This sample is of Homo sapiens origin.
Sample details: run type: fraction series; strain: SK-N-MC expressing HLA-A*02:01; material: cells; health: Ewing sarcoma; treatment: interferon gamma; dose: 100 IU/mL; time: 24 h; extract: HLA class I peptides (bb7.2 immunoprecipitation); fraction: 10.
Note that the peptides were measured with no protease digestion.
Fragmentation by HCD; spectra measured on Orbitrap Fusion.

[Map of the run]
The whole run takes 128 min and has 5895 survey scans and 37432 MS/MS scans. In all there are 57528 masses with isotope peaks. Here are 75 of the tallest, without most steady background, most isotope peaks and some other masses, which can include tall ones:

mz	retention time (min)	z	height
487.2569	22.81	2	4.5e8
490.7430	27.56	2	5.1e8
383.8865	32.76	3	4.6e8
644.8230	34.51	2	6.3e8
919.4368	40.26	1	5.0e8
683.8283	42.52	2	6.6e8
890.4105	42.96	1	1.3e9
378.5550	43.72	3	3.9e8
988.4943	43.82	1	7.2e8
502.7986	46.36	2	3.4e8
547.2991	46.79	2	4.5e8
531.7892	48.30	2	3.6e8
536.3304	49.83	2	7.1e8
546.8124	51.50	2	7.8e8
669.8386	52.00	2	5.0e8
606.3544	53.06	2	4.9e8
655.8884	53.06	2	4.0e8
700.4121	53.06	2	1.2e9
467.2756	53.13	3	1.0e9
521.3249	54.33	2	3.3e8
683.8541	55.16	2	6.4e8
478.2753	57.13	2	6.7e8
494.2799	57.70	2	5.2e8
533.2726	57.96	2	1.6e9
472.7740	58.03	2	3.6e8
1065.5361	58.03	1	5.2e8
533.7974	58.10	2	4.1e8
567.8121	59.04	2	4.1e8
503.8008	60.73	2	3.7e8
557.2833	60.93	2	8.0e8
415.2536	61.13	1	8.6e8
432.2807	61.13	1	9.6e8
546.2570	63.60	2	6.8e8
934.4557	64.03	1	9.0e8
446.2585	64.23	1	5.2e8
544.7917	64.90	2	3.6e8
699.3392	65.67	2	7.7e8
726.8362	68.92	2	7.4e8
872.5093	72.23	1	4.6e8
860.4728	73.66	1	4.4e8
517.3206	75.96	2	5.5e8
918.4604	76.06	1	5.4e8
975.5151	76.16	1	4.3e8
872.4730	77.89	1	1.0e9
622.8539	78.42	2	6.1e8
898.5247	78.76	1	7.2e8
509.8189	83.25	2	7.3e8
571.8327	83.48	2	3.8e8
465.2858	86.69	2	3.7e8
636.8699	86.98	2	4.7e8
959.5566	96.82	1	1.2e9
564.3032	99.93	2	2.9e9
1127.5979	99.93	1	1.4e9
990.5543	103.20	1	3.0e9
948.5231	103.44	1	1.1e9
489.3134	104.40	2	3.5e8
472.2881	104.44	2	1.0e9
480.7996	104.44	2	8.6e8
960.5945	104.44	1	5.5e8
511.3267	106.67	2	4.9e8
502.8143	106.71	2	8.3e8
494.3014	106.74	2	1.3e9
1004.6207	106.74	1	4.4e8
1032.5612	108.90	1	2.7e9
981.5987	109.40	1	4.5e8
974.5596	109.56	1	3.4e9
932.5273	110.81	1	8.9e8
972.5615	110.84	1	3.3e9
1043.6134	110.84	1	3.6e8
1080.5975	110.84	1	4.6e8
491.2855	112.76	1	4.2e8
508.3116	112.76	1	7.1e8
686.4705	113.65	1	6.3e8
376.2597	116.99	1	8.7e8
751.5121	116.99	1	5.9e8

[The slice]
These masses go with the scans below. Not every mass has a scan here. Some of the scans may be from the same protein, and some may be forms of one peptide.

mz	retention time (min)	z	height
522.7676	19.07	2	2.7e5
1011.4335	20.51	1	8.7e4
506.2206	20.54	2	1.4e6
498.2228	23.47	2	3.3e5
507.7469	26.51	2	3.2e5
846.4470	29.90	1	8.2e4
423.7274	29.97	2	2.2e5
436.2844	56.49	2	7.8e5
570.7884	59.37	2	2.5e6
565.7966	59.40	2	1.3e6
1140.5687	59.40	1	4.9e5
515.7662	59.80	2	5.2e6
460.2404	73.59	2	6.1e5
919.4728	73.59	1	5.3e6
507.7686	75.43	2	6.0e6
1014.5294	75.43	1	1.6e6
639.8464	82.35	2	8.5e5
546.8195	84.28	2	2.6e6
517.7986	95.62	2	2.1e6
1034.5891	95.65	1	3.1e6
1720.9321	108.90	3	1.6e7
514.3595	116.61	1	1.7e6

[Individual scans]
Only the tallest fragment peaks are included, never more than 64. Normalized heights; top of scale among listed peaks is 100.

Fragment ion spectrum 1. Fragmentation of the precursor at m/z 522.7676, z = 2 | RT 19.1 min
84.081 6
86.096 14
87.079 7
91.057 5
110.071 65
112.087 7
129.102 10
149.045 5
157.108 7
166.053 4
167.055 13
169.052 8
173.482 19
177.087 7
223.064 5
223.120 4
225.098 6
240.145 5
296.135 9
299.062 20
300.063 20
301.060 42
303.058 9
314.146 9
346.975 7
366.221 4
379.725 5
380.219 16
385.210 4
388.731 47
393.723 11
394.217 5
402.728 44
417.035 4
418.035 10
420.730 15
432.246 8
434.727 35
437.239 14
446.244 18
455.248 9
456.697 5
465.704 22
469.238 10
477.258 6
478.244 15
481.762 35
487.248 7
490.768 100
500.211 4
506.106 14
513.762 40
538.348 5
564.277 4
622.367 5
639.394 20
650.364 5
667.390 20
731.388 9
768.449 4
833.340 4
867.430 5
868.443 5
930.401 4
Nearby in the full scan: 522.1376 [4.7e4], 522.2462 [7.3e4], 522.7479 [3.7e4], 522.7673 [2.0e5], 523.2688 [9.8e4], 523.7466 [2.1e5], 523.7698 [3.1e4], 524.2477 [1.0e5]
Best candidate: RM[+15.9949]KLGEHSA [secure]
Protein: Paired box protein Pax-7 (PAX7, P23759)
Peak annotations:
mz,ion
177.087,y(2)
314.146,y(3)
500.211,y(5)
731.388,b(6)
868.443,b(7)
434.727,b(7)++
478.244,b(8)++
296.135,y(3)-H2O
240.145,b(2)-CH4SO
538.348,b(5)-CH4SO
667.390,b(6)-CH4SO
469.238,b(8)-H2O++
490.768,precursor-CH4SO++
513.762,precursor-H2O++
446.244,internal-M[+15.9949]KLG
84.081,Imm-K-NH3
86.096,Imm-L/I
110.071,Imm-H
112.087,Imm-R-NH3

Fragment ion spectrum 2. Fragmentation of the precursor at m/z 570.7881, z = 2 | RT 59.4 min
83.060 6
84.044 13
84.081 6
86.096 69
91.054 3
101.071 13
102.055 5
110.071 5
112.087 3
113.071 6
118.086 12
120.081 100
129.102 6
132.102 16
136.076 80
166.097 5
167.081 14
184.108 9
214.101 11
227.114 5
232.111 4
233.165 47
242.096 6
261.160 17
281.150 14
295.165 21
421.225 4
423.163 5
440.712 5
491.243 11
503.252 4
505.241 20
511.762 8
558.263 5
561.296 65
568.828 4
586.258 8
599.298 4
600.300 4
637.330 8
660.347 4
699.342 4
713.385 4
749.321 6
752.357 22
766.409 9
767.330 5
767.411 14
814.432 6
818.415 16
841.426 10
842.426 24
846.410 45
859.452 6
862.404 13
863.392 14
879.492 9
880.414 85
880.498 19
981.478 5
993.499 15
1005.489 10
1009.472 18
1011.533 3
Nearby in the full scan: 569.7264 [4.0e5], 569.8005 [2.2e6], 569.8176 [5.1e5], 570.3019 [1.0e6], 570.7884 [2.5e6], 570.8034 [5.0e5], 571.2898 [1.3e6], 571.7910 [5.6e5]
Best candidate: FLQDRGEYL [secure]
Protein: S-adenosylmethionine-dependent nucleotide dehydratase RSAD2 (RSAD2, Q8WXG1)
Peak annotations:
mz,ion
132.102,y(1)
295.165,y(2)
637.330,y(5)
752.357,y(6)
880.414,y(7)
440.712,y(7)++
993.499,y(8)
261.160,b(2)
660.347,b(5)
846.410,b(7)
1009.472,b(8)
505.241,b(8)++
862.404,y(7)-H2O
863.392,y(7)-NH3
233.165,a(2)
818.415,a(7)
981.478,a(8)
84.044,Imm-E-H2O
86.096,Imm-L/I
101.071,Imm-Q
102.055,Imm-E
112.087,Imm-R-NH3
120.081,Imm-F
136.076,Imm-Y

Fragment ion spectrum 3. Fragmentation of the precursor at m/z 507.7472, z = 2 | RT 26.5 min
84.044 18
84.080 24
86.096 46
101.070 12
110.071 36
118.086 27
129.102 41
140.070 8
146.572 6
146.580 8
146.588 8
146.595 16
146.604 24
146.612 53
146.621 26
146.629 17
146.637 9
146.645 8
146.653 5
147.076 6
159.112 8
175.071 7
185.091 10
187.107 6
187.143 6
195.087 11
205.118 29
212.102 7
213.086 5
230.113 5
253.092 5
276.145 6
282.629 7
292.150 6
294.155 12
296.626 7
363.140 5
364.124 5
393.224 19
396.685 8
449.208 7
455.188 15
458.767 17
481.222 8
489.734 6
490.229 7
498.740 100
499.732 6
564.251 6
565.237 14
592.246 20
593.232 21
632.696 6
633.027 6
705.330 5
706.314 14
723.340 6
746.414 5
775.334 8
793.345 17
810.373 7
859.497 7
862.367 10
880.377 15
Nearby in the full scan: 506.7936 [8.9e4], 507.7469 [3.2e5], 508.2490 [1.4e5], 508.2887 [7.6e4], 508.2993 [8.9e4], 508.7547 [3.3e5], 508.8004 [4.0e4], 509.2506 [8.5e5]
Best candidate: QTQDHISSV [secure]
Protein: Nebulin (NEB, P20929)
Peak annotations:
mz,ion
118.086,y(1)
205.118,y(2)
292.150,y(3)
230.113,b(2)
723.340,b(6)
810.373,b(7)
449.208,b(8)++
187.107,y(2)-H2O
212.102,b(2)-H2O
213.086,b(2)-NH3
455.188,b(4)-H2O
592.246,b(5)-H2O
593.232,b(5)-NH3
296.626,b(5)-H2O++
705.330,b(6)-H2O
706.314,b(6)-NH3
793.345,b(7)-NH3
396.685,b(7)-H2O++
880.377,b(8)-NH3
101.070,a(1)
498.740,precursor-H2O++
147.076,internal-SS-CO
175.071,internal-SS
253.092,internal-DH
84.044,Imm-Q-NH3
86.096,Imm-L/I
110.071,Imm-H

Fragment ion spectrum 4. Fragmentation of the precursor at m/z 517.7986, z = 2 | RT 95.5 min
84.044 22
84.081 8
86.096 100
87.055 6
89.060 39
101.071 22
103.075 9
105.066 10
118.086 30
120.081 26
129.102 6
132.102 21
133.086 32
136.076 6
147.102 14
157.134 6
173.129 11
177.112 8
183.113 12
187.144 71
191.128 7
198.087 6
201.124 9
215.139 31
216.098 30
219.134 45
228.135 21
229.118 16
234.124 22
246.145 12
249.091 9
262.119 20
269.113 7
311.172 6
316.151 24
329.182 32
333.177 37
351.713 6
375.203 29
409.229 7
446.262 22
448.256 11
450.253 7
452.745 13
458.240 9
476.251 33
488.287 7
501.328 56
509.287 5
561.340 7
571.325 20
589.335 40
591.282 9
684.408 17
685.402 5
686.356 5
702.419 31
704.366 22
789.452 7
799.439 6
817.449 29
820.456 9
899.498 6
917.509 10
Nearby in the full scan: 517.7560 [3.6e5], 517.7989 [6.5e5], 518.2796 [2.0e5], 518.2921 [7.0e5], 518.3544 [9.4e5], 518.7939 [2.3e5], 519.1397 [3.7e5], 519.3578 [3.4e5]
Best candidate: TINFIISQV [secure]
Protein: Cytoskeleton-associated protein 5 (CKAP5, Q14008)
Peak annotations:
mz,ion
118.086,y(1)
246.145,y(2)
333.177,y(3)
446.262,y(4)
820.456,y(7)
215.139,b(2)
329.182,b(3)
476.251,b(4)
589.335,b(5)
702.419,b(6)
789.452,b(7)
917.509,b(8)
228.135,y(2)-H2O
229.118,y(2)-NH3
316.151,y(3)-NH3
311.172,b(3)-H2O
458.240,b(4)-H2O
571.325,b(5)-H2O
684.408,b(6)-H2O
899.498,b(8)-H2O
187.144,a(2)
448.256,a(4)
561.340,a(5)
509.287,precursor-NH3++
173.129,internal-IS-CO
183.113,internal-IS-H2O
198.087,internal-SQ-H2O
201.124,internal-IS
216.098,internal-SQ
234.124,internal-NF-CO
262.119,internal-NF
375.203,internal-INF
488.287,internal-INFI
84.044,Imm-Q-NH3
86.096,Imm-L/I
87.055,Imm-N
101.071,Imm-Q
120.081,Imm-F

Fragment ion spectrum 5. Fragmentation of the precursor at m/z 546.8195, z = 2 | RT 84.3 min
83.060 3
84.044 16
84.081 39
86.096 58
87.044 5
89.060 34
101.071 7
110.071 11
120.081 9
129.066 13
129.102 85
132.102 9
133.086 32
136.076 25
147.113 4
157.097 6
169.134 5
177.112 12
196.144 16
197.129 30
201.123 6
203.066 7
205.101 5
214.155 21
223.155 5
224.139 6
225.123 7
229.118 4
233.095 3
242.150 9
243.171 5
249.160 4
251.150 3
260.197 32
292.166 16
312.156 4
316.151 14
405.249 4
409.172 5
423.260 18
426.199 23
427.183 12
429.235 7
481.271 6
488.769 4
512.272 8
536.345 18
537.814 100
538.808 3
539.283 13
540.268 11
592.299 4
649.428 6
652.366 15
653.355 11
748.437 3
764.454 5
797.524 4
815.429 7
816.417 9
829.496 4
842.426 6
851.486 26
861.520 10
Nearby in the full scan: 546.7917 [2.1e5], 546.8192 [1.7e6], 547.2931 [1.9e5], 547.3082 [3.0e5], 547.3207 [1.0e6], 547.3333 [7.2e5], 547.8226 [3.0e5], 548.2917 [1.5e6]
Best candidate: QISDILYKL [secure]
Protein: Nebulin (NEB, P20929)
Peak annotations:
mz,ion
132.102,y(1)
260.197,y(2)
423.260,y(3)
536.345,y(4)
649.428,y(5)
764.454,y(6)
851.486,y(7)
242.150,b(2)
481.271,b(8)++
243.171,y(2)-NH3
405.249,y(3)-H2O
224.139,b(2)-H2O
225.123,b(2)-NH3
312.156,b(3)-NH3
426.199,b(4)-H2O
427.183,b(4)-NH3
539.283,b(5)-H2O
540.268,b(5)-NH3
652.366,b(6)-H2O
653.355,b(6)-NH3
815.429,b(7)-H2O
816.417,b(7)-NH3
101.071,a(1)
214.155,a(2)
537.814,precursor-H2O++
201.123,internal-IS
203.066,internal-SD
229.118,internal-DI
292.166,internal-YK
316.151,internal-ISD
429.235,internal-ISDI
84.044,Imm-Q-NH3
84.081,Imm-K-NH3
86.096,Imm-L/I
136.076,Imm-Y

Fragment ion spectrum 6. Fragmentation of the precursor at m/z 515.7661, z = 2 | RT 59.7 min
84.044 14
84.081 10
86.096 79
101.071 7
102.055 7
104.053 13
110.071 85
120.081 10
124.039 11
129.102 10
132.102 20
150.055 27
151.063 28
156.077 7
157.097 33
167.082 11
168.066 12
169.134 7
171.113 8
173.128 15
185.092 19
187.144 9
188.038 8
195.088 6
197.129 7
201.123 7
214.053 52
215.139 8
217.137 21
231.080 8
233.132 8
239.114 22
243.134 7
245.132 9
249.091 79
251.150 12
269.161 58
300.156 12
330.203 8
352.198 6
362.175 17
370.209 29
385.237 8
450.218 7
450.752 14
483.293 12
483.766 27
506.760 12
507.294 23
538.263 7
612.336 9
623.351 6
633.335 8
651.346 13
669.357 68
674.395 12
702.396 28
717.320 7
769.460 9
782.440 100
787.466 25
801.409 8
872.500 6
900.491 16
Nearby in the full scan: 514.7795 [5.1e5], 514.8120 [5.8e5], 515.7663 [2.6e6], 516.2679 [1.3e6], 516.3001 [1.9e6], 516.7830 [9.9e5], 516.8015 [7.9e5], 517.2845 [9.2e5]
Best candidate: TM[+15.9949]LGEITHL [secure]
Protein: Protein MTSS 2 (MTSS2, Q765P7)
Peak annotations:
mz,ion
132.102,y(1)
269.161,y(2)
370.209,y(3)
483.293,y(4)
612.336,y(5)
669.357,y(6)
782.440,y(7)
249.091,b(2)
362.175,b(3)
450.218,b(8)++
251.150,y(2)-H2O
352.198,y(3)-H2O
651.346,y(6)-H2O
185.092,b(2)-CH4SO
231.080,b(2)-H2O
483.766,precursor-CH4SO++
506.760,precursor-H2O++
171.113,internal-LG
187.144,internal-IT-CO
197.129,internal-IT-H2O
215.139,internal-IT
239.114,internal-TH
243.134,internal-EI
300.156,internal-LGE
84.044,Imm-E-H2O
86.096,Imm-L/I
102.055,Imm-E
104.053,Imm-M
110.071,Imm-H

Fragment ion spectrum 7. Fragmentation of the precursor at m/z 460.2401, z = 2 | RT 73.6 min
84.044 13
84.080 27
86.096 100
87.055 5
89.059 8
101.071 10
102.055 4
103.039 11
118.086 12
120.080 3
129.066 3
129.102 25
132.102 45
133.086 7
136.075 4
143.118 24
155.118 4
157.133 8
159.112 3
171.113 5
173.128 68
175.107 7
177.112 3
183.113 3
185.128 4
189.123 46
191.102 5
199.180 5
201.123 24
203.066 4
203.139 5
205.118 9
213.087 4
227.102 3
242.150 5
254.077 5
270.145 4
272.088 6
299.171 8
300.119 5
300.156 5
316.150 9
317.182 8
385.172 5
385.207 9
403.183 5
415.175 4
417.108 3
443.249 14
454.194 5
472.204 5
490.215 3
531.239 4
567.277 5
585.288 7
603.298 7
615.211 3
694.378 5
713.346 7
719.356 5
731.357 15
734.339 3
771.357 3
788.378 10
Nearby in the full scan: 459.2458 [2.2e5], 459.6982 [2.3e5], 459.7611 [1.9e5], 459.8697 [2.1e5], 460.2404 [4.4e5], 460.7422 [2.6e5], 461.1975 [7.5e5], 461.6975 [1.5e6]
Best candidate: SLDSSLQGL [secure]
Protein: Pecanex-like protein 4 (PCNX4, Q63HM2)
Peak annotations:
mz,ion
132.102,y(1)
189.123,y(2)
317.182,y(3)
719.356,y(7)
201.123,b(2)
316.150,b(3)
403.183,b(4)
490.215,b(5)
603.298,b(6)
731.357,b(7)
788.378,b(8)
171.113,y(2)-H2O
299.171,y(3)-H2O
300.156,y(3)-NH3
183.113,b(2)-H2O
385.172,b(4)-H2O
472.204,b(5)-H2O
585.288,b(6)-H2O
713.346,b(7)-H2O
771.357,b(8)-NH3
173.128,a(2)
203.066,internal-DS
242.150,internal-LQ
84.044,Imm-Q-NH3
86.096,Imm-L/I
101.071,Imm-Q

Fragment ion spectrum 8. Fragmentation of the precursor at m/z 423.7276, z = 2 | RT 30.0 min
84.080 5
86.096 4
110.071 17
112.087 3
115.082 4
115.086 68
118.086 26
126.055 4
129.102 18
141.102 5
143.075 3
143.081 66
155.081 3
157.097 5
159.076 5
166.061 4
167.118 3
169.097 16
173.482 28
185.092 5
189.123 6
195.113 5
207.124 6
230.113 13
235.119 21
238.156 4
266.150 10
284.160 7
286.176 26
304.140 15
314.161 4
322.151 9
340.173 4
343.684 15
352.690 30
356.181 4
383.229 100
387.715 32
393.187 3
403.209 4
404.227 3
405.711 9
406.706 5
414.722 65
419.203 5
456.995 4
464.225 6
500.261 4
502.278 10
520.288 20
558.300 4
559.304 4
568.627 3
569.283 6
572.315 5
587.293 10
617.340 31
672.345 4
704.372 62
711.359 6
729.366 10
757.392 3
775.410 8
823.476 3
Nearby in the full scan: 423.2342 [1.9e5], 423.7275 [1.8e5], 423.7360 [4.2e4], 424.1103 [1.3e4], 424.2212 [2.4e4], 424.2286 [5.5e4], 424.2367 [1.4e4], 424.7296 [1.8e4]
Best candidate: AASPHPPAV [secure]
Protein: Ventral anterior homeobox 1 (VAX1, Q5SQQ9)
Peak annotations:
mz,ion
118.086,y(1)
189.123,y(2)
286.176,y(3)
383.229,y(4)
520.288,y(5)
617.340,y(6)
704.372,y(7)
352.690,y(7)++
775.410,y(8)
143.081,b(2)
230.113,b(3)
464.225,b(5)
729.366,b(8)
343.684,y(7)-H2O++
757.392,y(8)-H2O
711.359,b(8)-H2O
356.181,b(8)-H2O++
115.086,a(2)
414.722,precursor-H2O++
141.102,internal-PA-CO
157.097,internal-SP-CO
159.076,internal-AS
167.118,internal-PP-CO
169.097,internal-PA
185.092,internal-SP
195.113,internal-PP
207.124,internal-PH-CO
235.119,internal-PH
266.150,internal-PPA
304.140,internal-SPH-H2O
322.151,internal-SPH
393.187,internal-ASPH
403.209,internal-HPPA
419.203,internal-SPHP
500.261,internal-PHPPA
110.071,Imm-H

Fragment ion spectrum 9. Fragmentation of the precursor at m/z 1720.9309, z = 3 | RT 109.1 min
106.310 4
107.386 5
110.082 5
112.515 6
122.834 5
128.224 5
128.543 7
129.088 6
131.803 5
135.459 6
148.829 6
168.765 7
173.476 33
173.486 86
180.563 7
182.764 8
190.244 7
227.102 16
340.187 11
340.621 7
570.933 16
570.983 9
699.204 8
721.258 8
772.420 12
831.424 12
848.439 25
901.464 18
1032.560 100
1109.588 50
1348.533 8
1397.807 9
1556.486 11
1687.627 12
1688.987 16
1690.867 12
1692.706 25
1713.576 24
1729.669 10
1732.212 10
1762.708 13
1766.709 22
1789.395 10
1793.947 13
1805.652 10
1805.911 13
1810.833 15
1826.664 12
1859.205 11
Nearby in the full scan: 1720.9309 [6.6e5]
Best candidate: unidentified

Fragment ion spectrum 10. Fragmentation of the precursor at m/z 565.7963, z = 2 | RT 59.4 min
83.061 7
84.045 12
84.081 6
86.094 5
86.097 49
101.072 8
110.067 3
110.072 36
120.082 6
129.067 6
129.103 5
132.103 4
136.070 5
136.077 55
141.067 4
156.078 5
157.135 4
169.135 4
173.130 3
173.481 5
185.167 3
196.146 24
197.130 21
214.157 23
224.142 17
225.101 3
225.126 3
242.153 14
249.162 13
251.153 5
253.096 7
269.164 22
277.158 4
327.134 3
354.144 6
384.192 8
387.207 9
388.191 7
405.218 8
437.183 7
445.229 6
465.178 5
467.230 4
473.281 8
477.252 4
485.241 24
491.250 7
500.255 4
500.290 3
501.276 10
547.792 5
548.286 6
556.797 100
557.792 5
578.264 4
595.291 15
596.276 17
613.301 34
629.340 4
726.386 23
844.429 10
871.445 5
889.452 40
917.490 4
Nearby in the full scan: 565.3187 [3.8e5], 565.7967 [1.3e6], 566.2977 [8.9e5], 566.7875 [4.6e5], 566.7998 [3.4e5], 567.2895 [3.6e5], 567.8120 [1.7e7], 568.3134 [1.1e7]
Best candidate: QLYIQTDHL [secure]
Protein: Disintegrin and metalloproteinase domain-containing protein 10 (ADAM10, O14672)
Peak annotations:
mz,ion
132.103,y(1)
269.164,y(2)
384.192,y(3)
485.241,y(4)
613.301,y(5)
726.386,y(6)
889.452,y(7)
445.229,y(7)++
242.153,b(2)
405.218,b(3)
500.255,b(8)++
251.153,y(2)-H2O
467.230,y(4)-H2O
595.291,y(5)-H2O
596.276,y(5)-NH3
871.445,y(7)-H2O
224.142,b(2)-H2O
225.126,b(2)-NH3
387.207,b(3)-H2O
388.191,b(3)-NH3
500.290,b(4)-H2O
501.276,b(4)-NH3
629.340,b(5)-NH3
844.429,b(7)-H2O
491.250,b(8)-H2O++
101.072,a(1)
214.157,a(2)
556.797,precursor-H2O++
225.101,internal-DH-CO
249.162,internal-LY-CO
253.096,internal-DH
277.158,internal-LY
354.144,internal-TDH
84.045,Imm-Q-NH3
86.097,Imm-L/I
110.072,Imm-H
136.077,Imm-Y

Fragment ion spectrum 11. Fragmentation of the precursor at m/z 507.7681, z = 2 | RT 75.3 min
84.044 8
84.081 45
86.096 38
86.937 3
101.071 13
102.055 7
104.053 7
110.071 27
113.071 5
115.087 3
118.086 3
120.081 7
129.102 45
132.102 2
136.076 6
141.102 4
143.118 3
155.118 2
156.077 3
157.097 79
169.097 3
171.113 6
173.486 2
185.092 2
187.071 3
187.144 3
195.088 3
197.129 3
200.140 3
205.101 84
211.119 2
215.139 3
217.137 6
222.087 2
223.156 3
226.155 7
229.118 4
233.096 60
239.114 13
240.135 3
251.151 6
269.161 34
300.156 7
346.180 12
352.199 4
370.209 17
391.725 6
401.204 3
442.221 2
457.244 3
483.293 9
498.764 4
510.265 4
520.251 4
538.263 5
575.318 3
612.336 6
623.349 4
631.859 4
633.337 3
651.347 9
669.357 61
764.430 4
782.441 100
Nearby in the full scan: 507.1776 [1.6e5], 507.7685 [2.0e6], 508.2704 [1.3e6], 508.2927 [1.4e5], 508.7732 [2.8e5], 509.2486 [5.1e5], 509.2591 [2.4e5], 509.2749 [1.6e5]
Compared with scan 6, this peptide measures about 16.00 Da lighter. Recurring here: scan 6's y(1), y(2), y(3), y(4), y(5), y(6) and y(7). Shifted by that mass, divided by the ion's charge: scan 6's b(2) to 233.096, b(3) to 346.180, b(8)++ to 442.221.
Best candidate: TMLGEITHL [secure]
Protein: Protein MTSS 2 (MTSS2, Q765P7)
Peak annotations:
mz,ion
132.102,y(1)
269.161,y(2)
370.209,y(3)
483.293,y(4)
612.336,y(5)
669.357,y(6)
782.441,y(7)
391.725,y(7)++
457.244,y(8)++
233.096,b(2)
346.180,b(3)
442.221,b(8)++
251.151,y(2)-H2O
352.199,y(3)-H2O
651.347,y(6)-H2O
764.430,y(7)-H2O
205.101,a(2)
498.764,precursor-H2O++
143.118,internal-LG-CO
171.113,internal-LG
187.071,internal-GE
187.144,internal-IT-CO
197.129,internal-IT-H2O
211.119,internal-TH-CO
215.139,internal-IT
239.114,internal-TH
300.156,internal-LGE
401.204,internal-GEIT
84.044,Imm-E-H2O
86.096,Imm-L/I
102.055,Imm-E
104.053,Imm-M
110.071,Imm-H

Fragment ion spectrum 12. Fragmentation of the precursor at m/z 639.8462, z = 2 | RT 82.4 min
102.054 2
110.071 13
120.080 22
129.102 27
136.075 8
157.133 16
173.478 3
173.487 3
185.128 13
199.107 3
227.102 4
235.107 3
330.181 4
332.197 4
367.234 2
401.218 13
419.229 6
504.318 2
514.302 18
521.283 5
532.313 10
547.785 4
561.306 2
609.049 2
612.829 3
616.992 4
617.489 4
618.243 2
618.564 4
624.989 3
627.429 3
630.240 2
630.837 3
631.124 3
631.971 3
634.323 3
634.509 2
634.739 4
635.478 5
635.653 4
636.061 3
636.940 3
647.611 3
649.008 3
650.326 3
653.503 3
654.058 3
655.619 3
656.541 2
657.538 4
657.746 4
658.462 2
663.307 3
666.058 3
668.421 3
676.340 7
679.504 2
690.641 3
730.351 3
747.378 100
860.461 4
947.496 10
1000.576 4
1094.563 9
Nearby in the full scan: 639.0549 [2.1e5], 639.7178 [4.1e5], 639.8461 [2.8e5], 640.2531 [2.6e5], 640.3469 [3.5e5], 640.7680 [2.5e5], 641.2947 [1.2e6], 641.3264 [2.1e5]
Best candidate: AIFSIPEFQRA [secure]
Protein: Ubiquitin carboxyl-terminal hydrolase 13 (USP13, Q92995)
Peak annotations:
mz,ion
521.283,y(4)
650.326,y(5)
747.378,y(6)
860.461,y(7)
947.496,y(8)
1094.563,y(9)
547.785,y(9)++
185.128,b(2)
332.197,b(3)
419.229,b(4)
532.313,b(5)
730.351,y(6)-NH3
401.218,b(4)-H2O
514.302,b(5)-H2O
157.133,a(2)
504.318,a(5)
630.837,precursor-H2O++
199.107,internal-PE-CO
227.102,internal-PE
235.107,internal-FS
102.054,Imm-E
120.080,Imm-F

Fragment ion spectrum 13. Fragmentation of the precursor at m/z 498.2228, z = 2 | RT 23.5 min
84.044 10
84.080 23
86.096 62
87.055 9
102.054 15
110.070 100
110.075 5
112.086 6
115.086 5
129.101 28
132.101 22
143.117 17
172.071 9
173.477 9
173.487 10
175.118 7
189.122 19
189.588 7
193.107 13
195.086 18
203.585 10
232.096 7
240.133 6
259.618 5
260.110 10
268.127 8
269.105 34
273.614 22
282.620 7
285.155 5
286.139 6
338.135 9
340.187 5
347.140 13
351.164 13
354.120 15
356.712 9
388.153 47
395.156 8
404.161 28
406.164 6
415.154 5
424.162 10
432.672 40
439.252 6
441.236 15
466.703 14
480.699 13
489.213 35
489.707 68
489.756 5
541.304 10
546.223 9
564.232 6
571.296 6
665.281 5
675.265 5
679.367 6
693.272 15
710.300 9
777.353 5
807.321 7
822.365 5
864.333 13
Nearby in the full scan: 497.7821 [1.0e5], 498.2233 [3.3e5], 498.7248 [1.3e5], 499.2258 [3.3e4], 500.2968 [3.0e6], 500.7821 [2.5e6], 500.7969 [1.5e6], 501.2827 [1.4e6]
Best candidate: HMHGTENGL [secure]
Protein: Ubiquitin carboxyl-terminal hydrolase 13 (USP13, Q92995)
Peak annotations:
mz,ion
132.101,y(1)
189.122,y(2)
269.105,b(2)
406.164,b(3)
232.096,b(4)++
564.232,b(5)
282.620,b(5)++
693.272,b(6)
347.140,b(6)++
807.321,b(7)
404.161,b(7)++
864.333,b(8)
432.672,b(8)++
285.155,y(3)-H2O
286.139,y(3)-NH3
710.300,y(7)-NH3
388.153,b(3)-H2O
546.223,b(5)-H2O
273.614,b(5)-H2O++
675.265,b(6)-H2O
338.135,b(6)-H2O++
395.156,b(7)-H2O++
424.162,b(8)-NH3++
665.281,a(6)
489.213,precursor-H2O++
489.707,precursor-NH3++
172.071,internal-NG
195.086,internal-HG
84.044,Imm-E-H2O
86.096,Imm-L/I
87.055,Imm-N
102.054,Imm-E
110.070,Imm-H

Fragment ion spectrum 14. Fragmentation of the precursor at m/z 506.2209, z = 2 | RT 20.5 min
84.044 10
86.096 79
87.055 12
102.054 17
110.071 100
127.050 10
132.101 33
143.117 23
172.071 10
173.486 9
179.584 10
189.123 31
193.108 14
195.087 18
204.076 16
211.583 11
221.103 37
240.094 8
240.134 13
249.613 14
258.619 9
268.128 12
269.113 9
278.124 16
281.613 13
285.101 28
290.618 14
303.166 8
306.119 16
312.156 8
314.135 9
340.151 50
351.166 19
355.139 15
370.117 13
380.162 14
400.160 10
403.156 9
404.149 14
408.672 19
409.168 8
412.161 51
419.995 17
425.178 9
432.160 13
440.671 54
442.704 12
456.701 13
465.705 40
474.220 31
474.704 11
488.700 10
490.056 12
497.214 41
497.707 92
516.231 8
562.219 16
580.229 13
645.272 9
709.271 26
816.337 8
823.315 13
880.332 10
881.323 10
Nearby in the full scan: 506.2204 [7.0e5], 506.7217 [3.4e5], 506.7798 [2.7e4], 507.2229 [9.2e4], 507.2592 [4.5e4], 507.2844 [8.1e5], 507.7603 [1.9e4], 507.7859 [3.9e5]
Against scan 13, the neutral mass is about 16.00 Da heavier. Shared peaks include scan 13's y(1) and y(2). Shifted by that mass, divided by the ion's charge: scan 13's b(2) to 285.101, b(4)++ to 240.094, b(5) to 580.229, b(5)++ to 290.618, b(6) to 709.271.
Best candidate: HM[+15.9949]HGTENGL [secure]
Protein: Ubiquitin carboxyl-terminal hydrolase 13 (USP13, Q92995)
Peak annotations:
mz,ion
132.101,y(1)
189.123,y(2)
303.166,y(3)
285.101,b(2)
240.094,b(4)++
580.229,b(5)
290.618,b(5)++
709.271,b(6)
355.139,b(6)++
823.315,b(7)
412.161,b(7)++
880.332,b(8)
440.671,b(8)++
516.231,y(5)-NH3
221.103,b(2)-CH4SO
404.149,b(3)-H2O
562.219,b(5)-H2O
281.613,b(5)-H2O++
645.272,b(6)-CH4SO
403.156,b(7)-H2O++
816.337,b(8)-CH4SO
432.160,b(8)-NH3++
474.220,precursor-CH4SO++
497.214,precursor-H2O++
497.707,precursor-NH3++
172.071,internal-NG
195.087,internal-HG
425.178,internal-HGTE
84.044,Imm-E-H2O
86.096,Imm-L/I
87.055,Imm-N
102.054,Imm-E
110.071,Imm-H

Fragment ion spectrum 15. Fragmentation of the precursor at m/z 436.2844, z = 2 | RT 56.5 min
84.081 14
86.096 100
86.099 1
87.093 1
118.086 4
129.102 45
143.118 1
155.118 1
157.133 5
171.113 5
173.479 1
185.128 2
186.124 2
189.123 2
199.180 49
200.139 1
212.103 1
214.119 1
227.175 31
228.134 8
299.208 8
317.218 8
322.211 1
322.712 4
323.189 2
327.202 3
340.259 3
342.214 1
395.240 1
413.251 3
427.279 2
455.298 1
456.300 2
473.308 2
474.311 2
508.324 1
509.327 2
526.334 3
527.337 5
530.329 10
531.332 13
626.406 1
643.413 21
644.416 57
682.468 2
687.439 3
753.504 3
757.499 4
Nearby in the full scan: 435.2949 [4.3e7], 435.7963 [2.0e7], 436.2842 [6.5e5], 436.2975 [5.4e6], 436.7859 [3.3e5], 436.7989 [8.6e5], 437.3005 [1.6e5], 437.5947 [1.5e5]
Best candidate: ALGTALKVV [outside chance] or NRKKRAV [outside chance]
More than one sequence is compatible with the scan.
Protein: Cytoskeleton-associated protein 5 (CKAP5, Q14008), if the peptide is right
Peak annotations (top candidate):
mz,ion
118.086,y(1)
687.439,y(7)
185.128,b(2)
157.133,a(2)
427.279,precursor-H2O++
84.081,Imm-K-NH3
86.096,Imm-L/I
Likely co-fragmented peptide: IILGGVKAV (2+, m/z 435.29): y(2) 189.123, b(2) 227.175, y(3) 317.218, b(3) 340.259, y(5) 473.308, y(6) 530.329, y(7) 643.413

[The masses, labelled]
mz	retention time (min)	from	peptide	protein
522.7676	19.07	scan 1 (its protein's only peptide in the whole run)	RM[+15.9949]KLGEHSA	PAX7 (rests on one peptide)
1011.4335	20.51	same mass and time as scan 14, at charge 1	HM[+15.9949]HGTENGL	USP13
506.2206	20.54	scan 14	HM[+15.9949]HGTENGL	USP13
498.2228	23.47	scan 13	HMHGTENGL	USP13
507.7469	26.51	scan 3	QTQDHISSV	NEB
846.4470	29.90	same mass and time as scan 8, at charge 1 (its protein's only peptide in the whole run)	AASPHPPAV	VAX1 (rests on one peptide)
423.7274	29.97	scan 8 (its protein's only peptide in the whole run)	AASPHPPAV	VAX1 (rests on one peptide)
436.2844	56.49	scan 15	ALGTALKVV (only a guess)	CKAP5, if the peptide is right
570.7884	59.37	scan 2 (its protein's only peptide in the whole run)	FLQDRGEYL	RSAD2 (rests on one peptide)
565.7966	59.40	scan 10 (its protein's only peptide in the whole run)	QLYIQTDHL	ADAM10 (rests on one peptide)
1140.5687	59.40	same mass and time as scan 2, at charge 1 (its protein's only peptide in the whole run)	FLQDRGEYL	RSAD2 (rests on one peptide)
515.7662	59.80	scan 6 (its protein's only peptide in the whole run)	TM[+15.9949]LGEITHL	MTSS2 (rests on one peptide)
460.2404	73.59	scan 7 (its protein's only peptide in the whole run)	SLDSSLQGL	PCNX4 (rests on one peptide)
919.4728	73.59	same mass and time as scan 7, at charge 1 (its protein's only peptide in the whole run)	SLDSSLQGL	PCNX4 (rests on one peptide)
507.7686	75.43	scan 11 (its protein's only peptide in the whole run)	TMLGEITHL	MTSS2 (rests on one peptide)
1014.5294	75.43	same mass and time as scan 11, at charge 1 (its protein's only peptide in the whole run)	TMLGEITHL	MTSS2 (rests on one peptide)
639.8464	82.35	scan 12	AIFSIPEFQRA	USP13
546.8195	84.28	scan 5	QISDILYKL	NEB
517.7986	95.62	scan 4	TINFIISQV	CKAP5
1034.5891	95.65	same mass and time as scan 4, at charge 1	TINFIISQV	CKAP5
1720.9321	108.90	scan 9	unknown	-
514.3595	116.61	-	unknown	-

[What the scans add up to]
- Scans 3 and 5: 2 peptides of Nebulin (NEB, P20929). These scans cover residues 7171-7179 and 7876-7884 of its 8525 residues.
- Scans 12, 13 and 14: 2 peptides of Ubiquitin carboxyl-terminal hydrolase 13 (USP13, Q92995). These scans cover residues 297-305 and 353-363 of its 863 residues.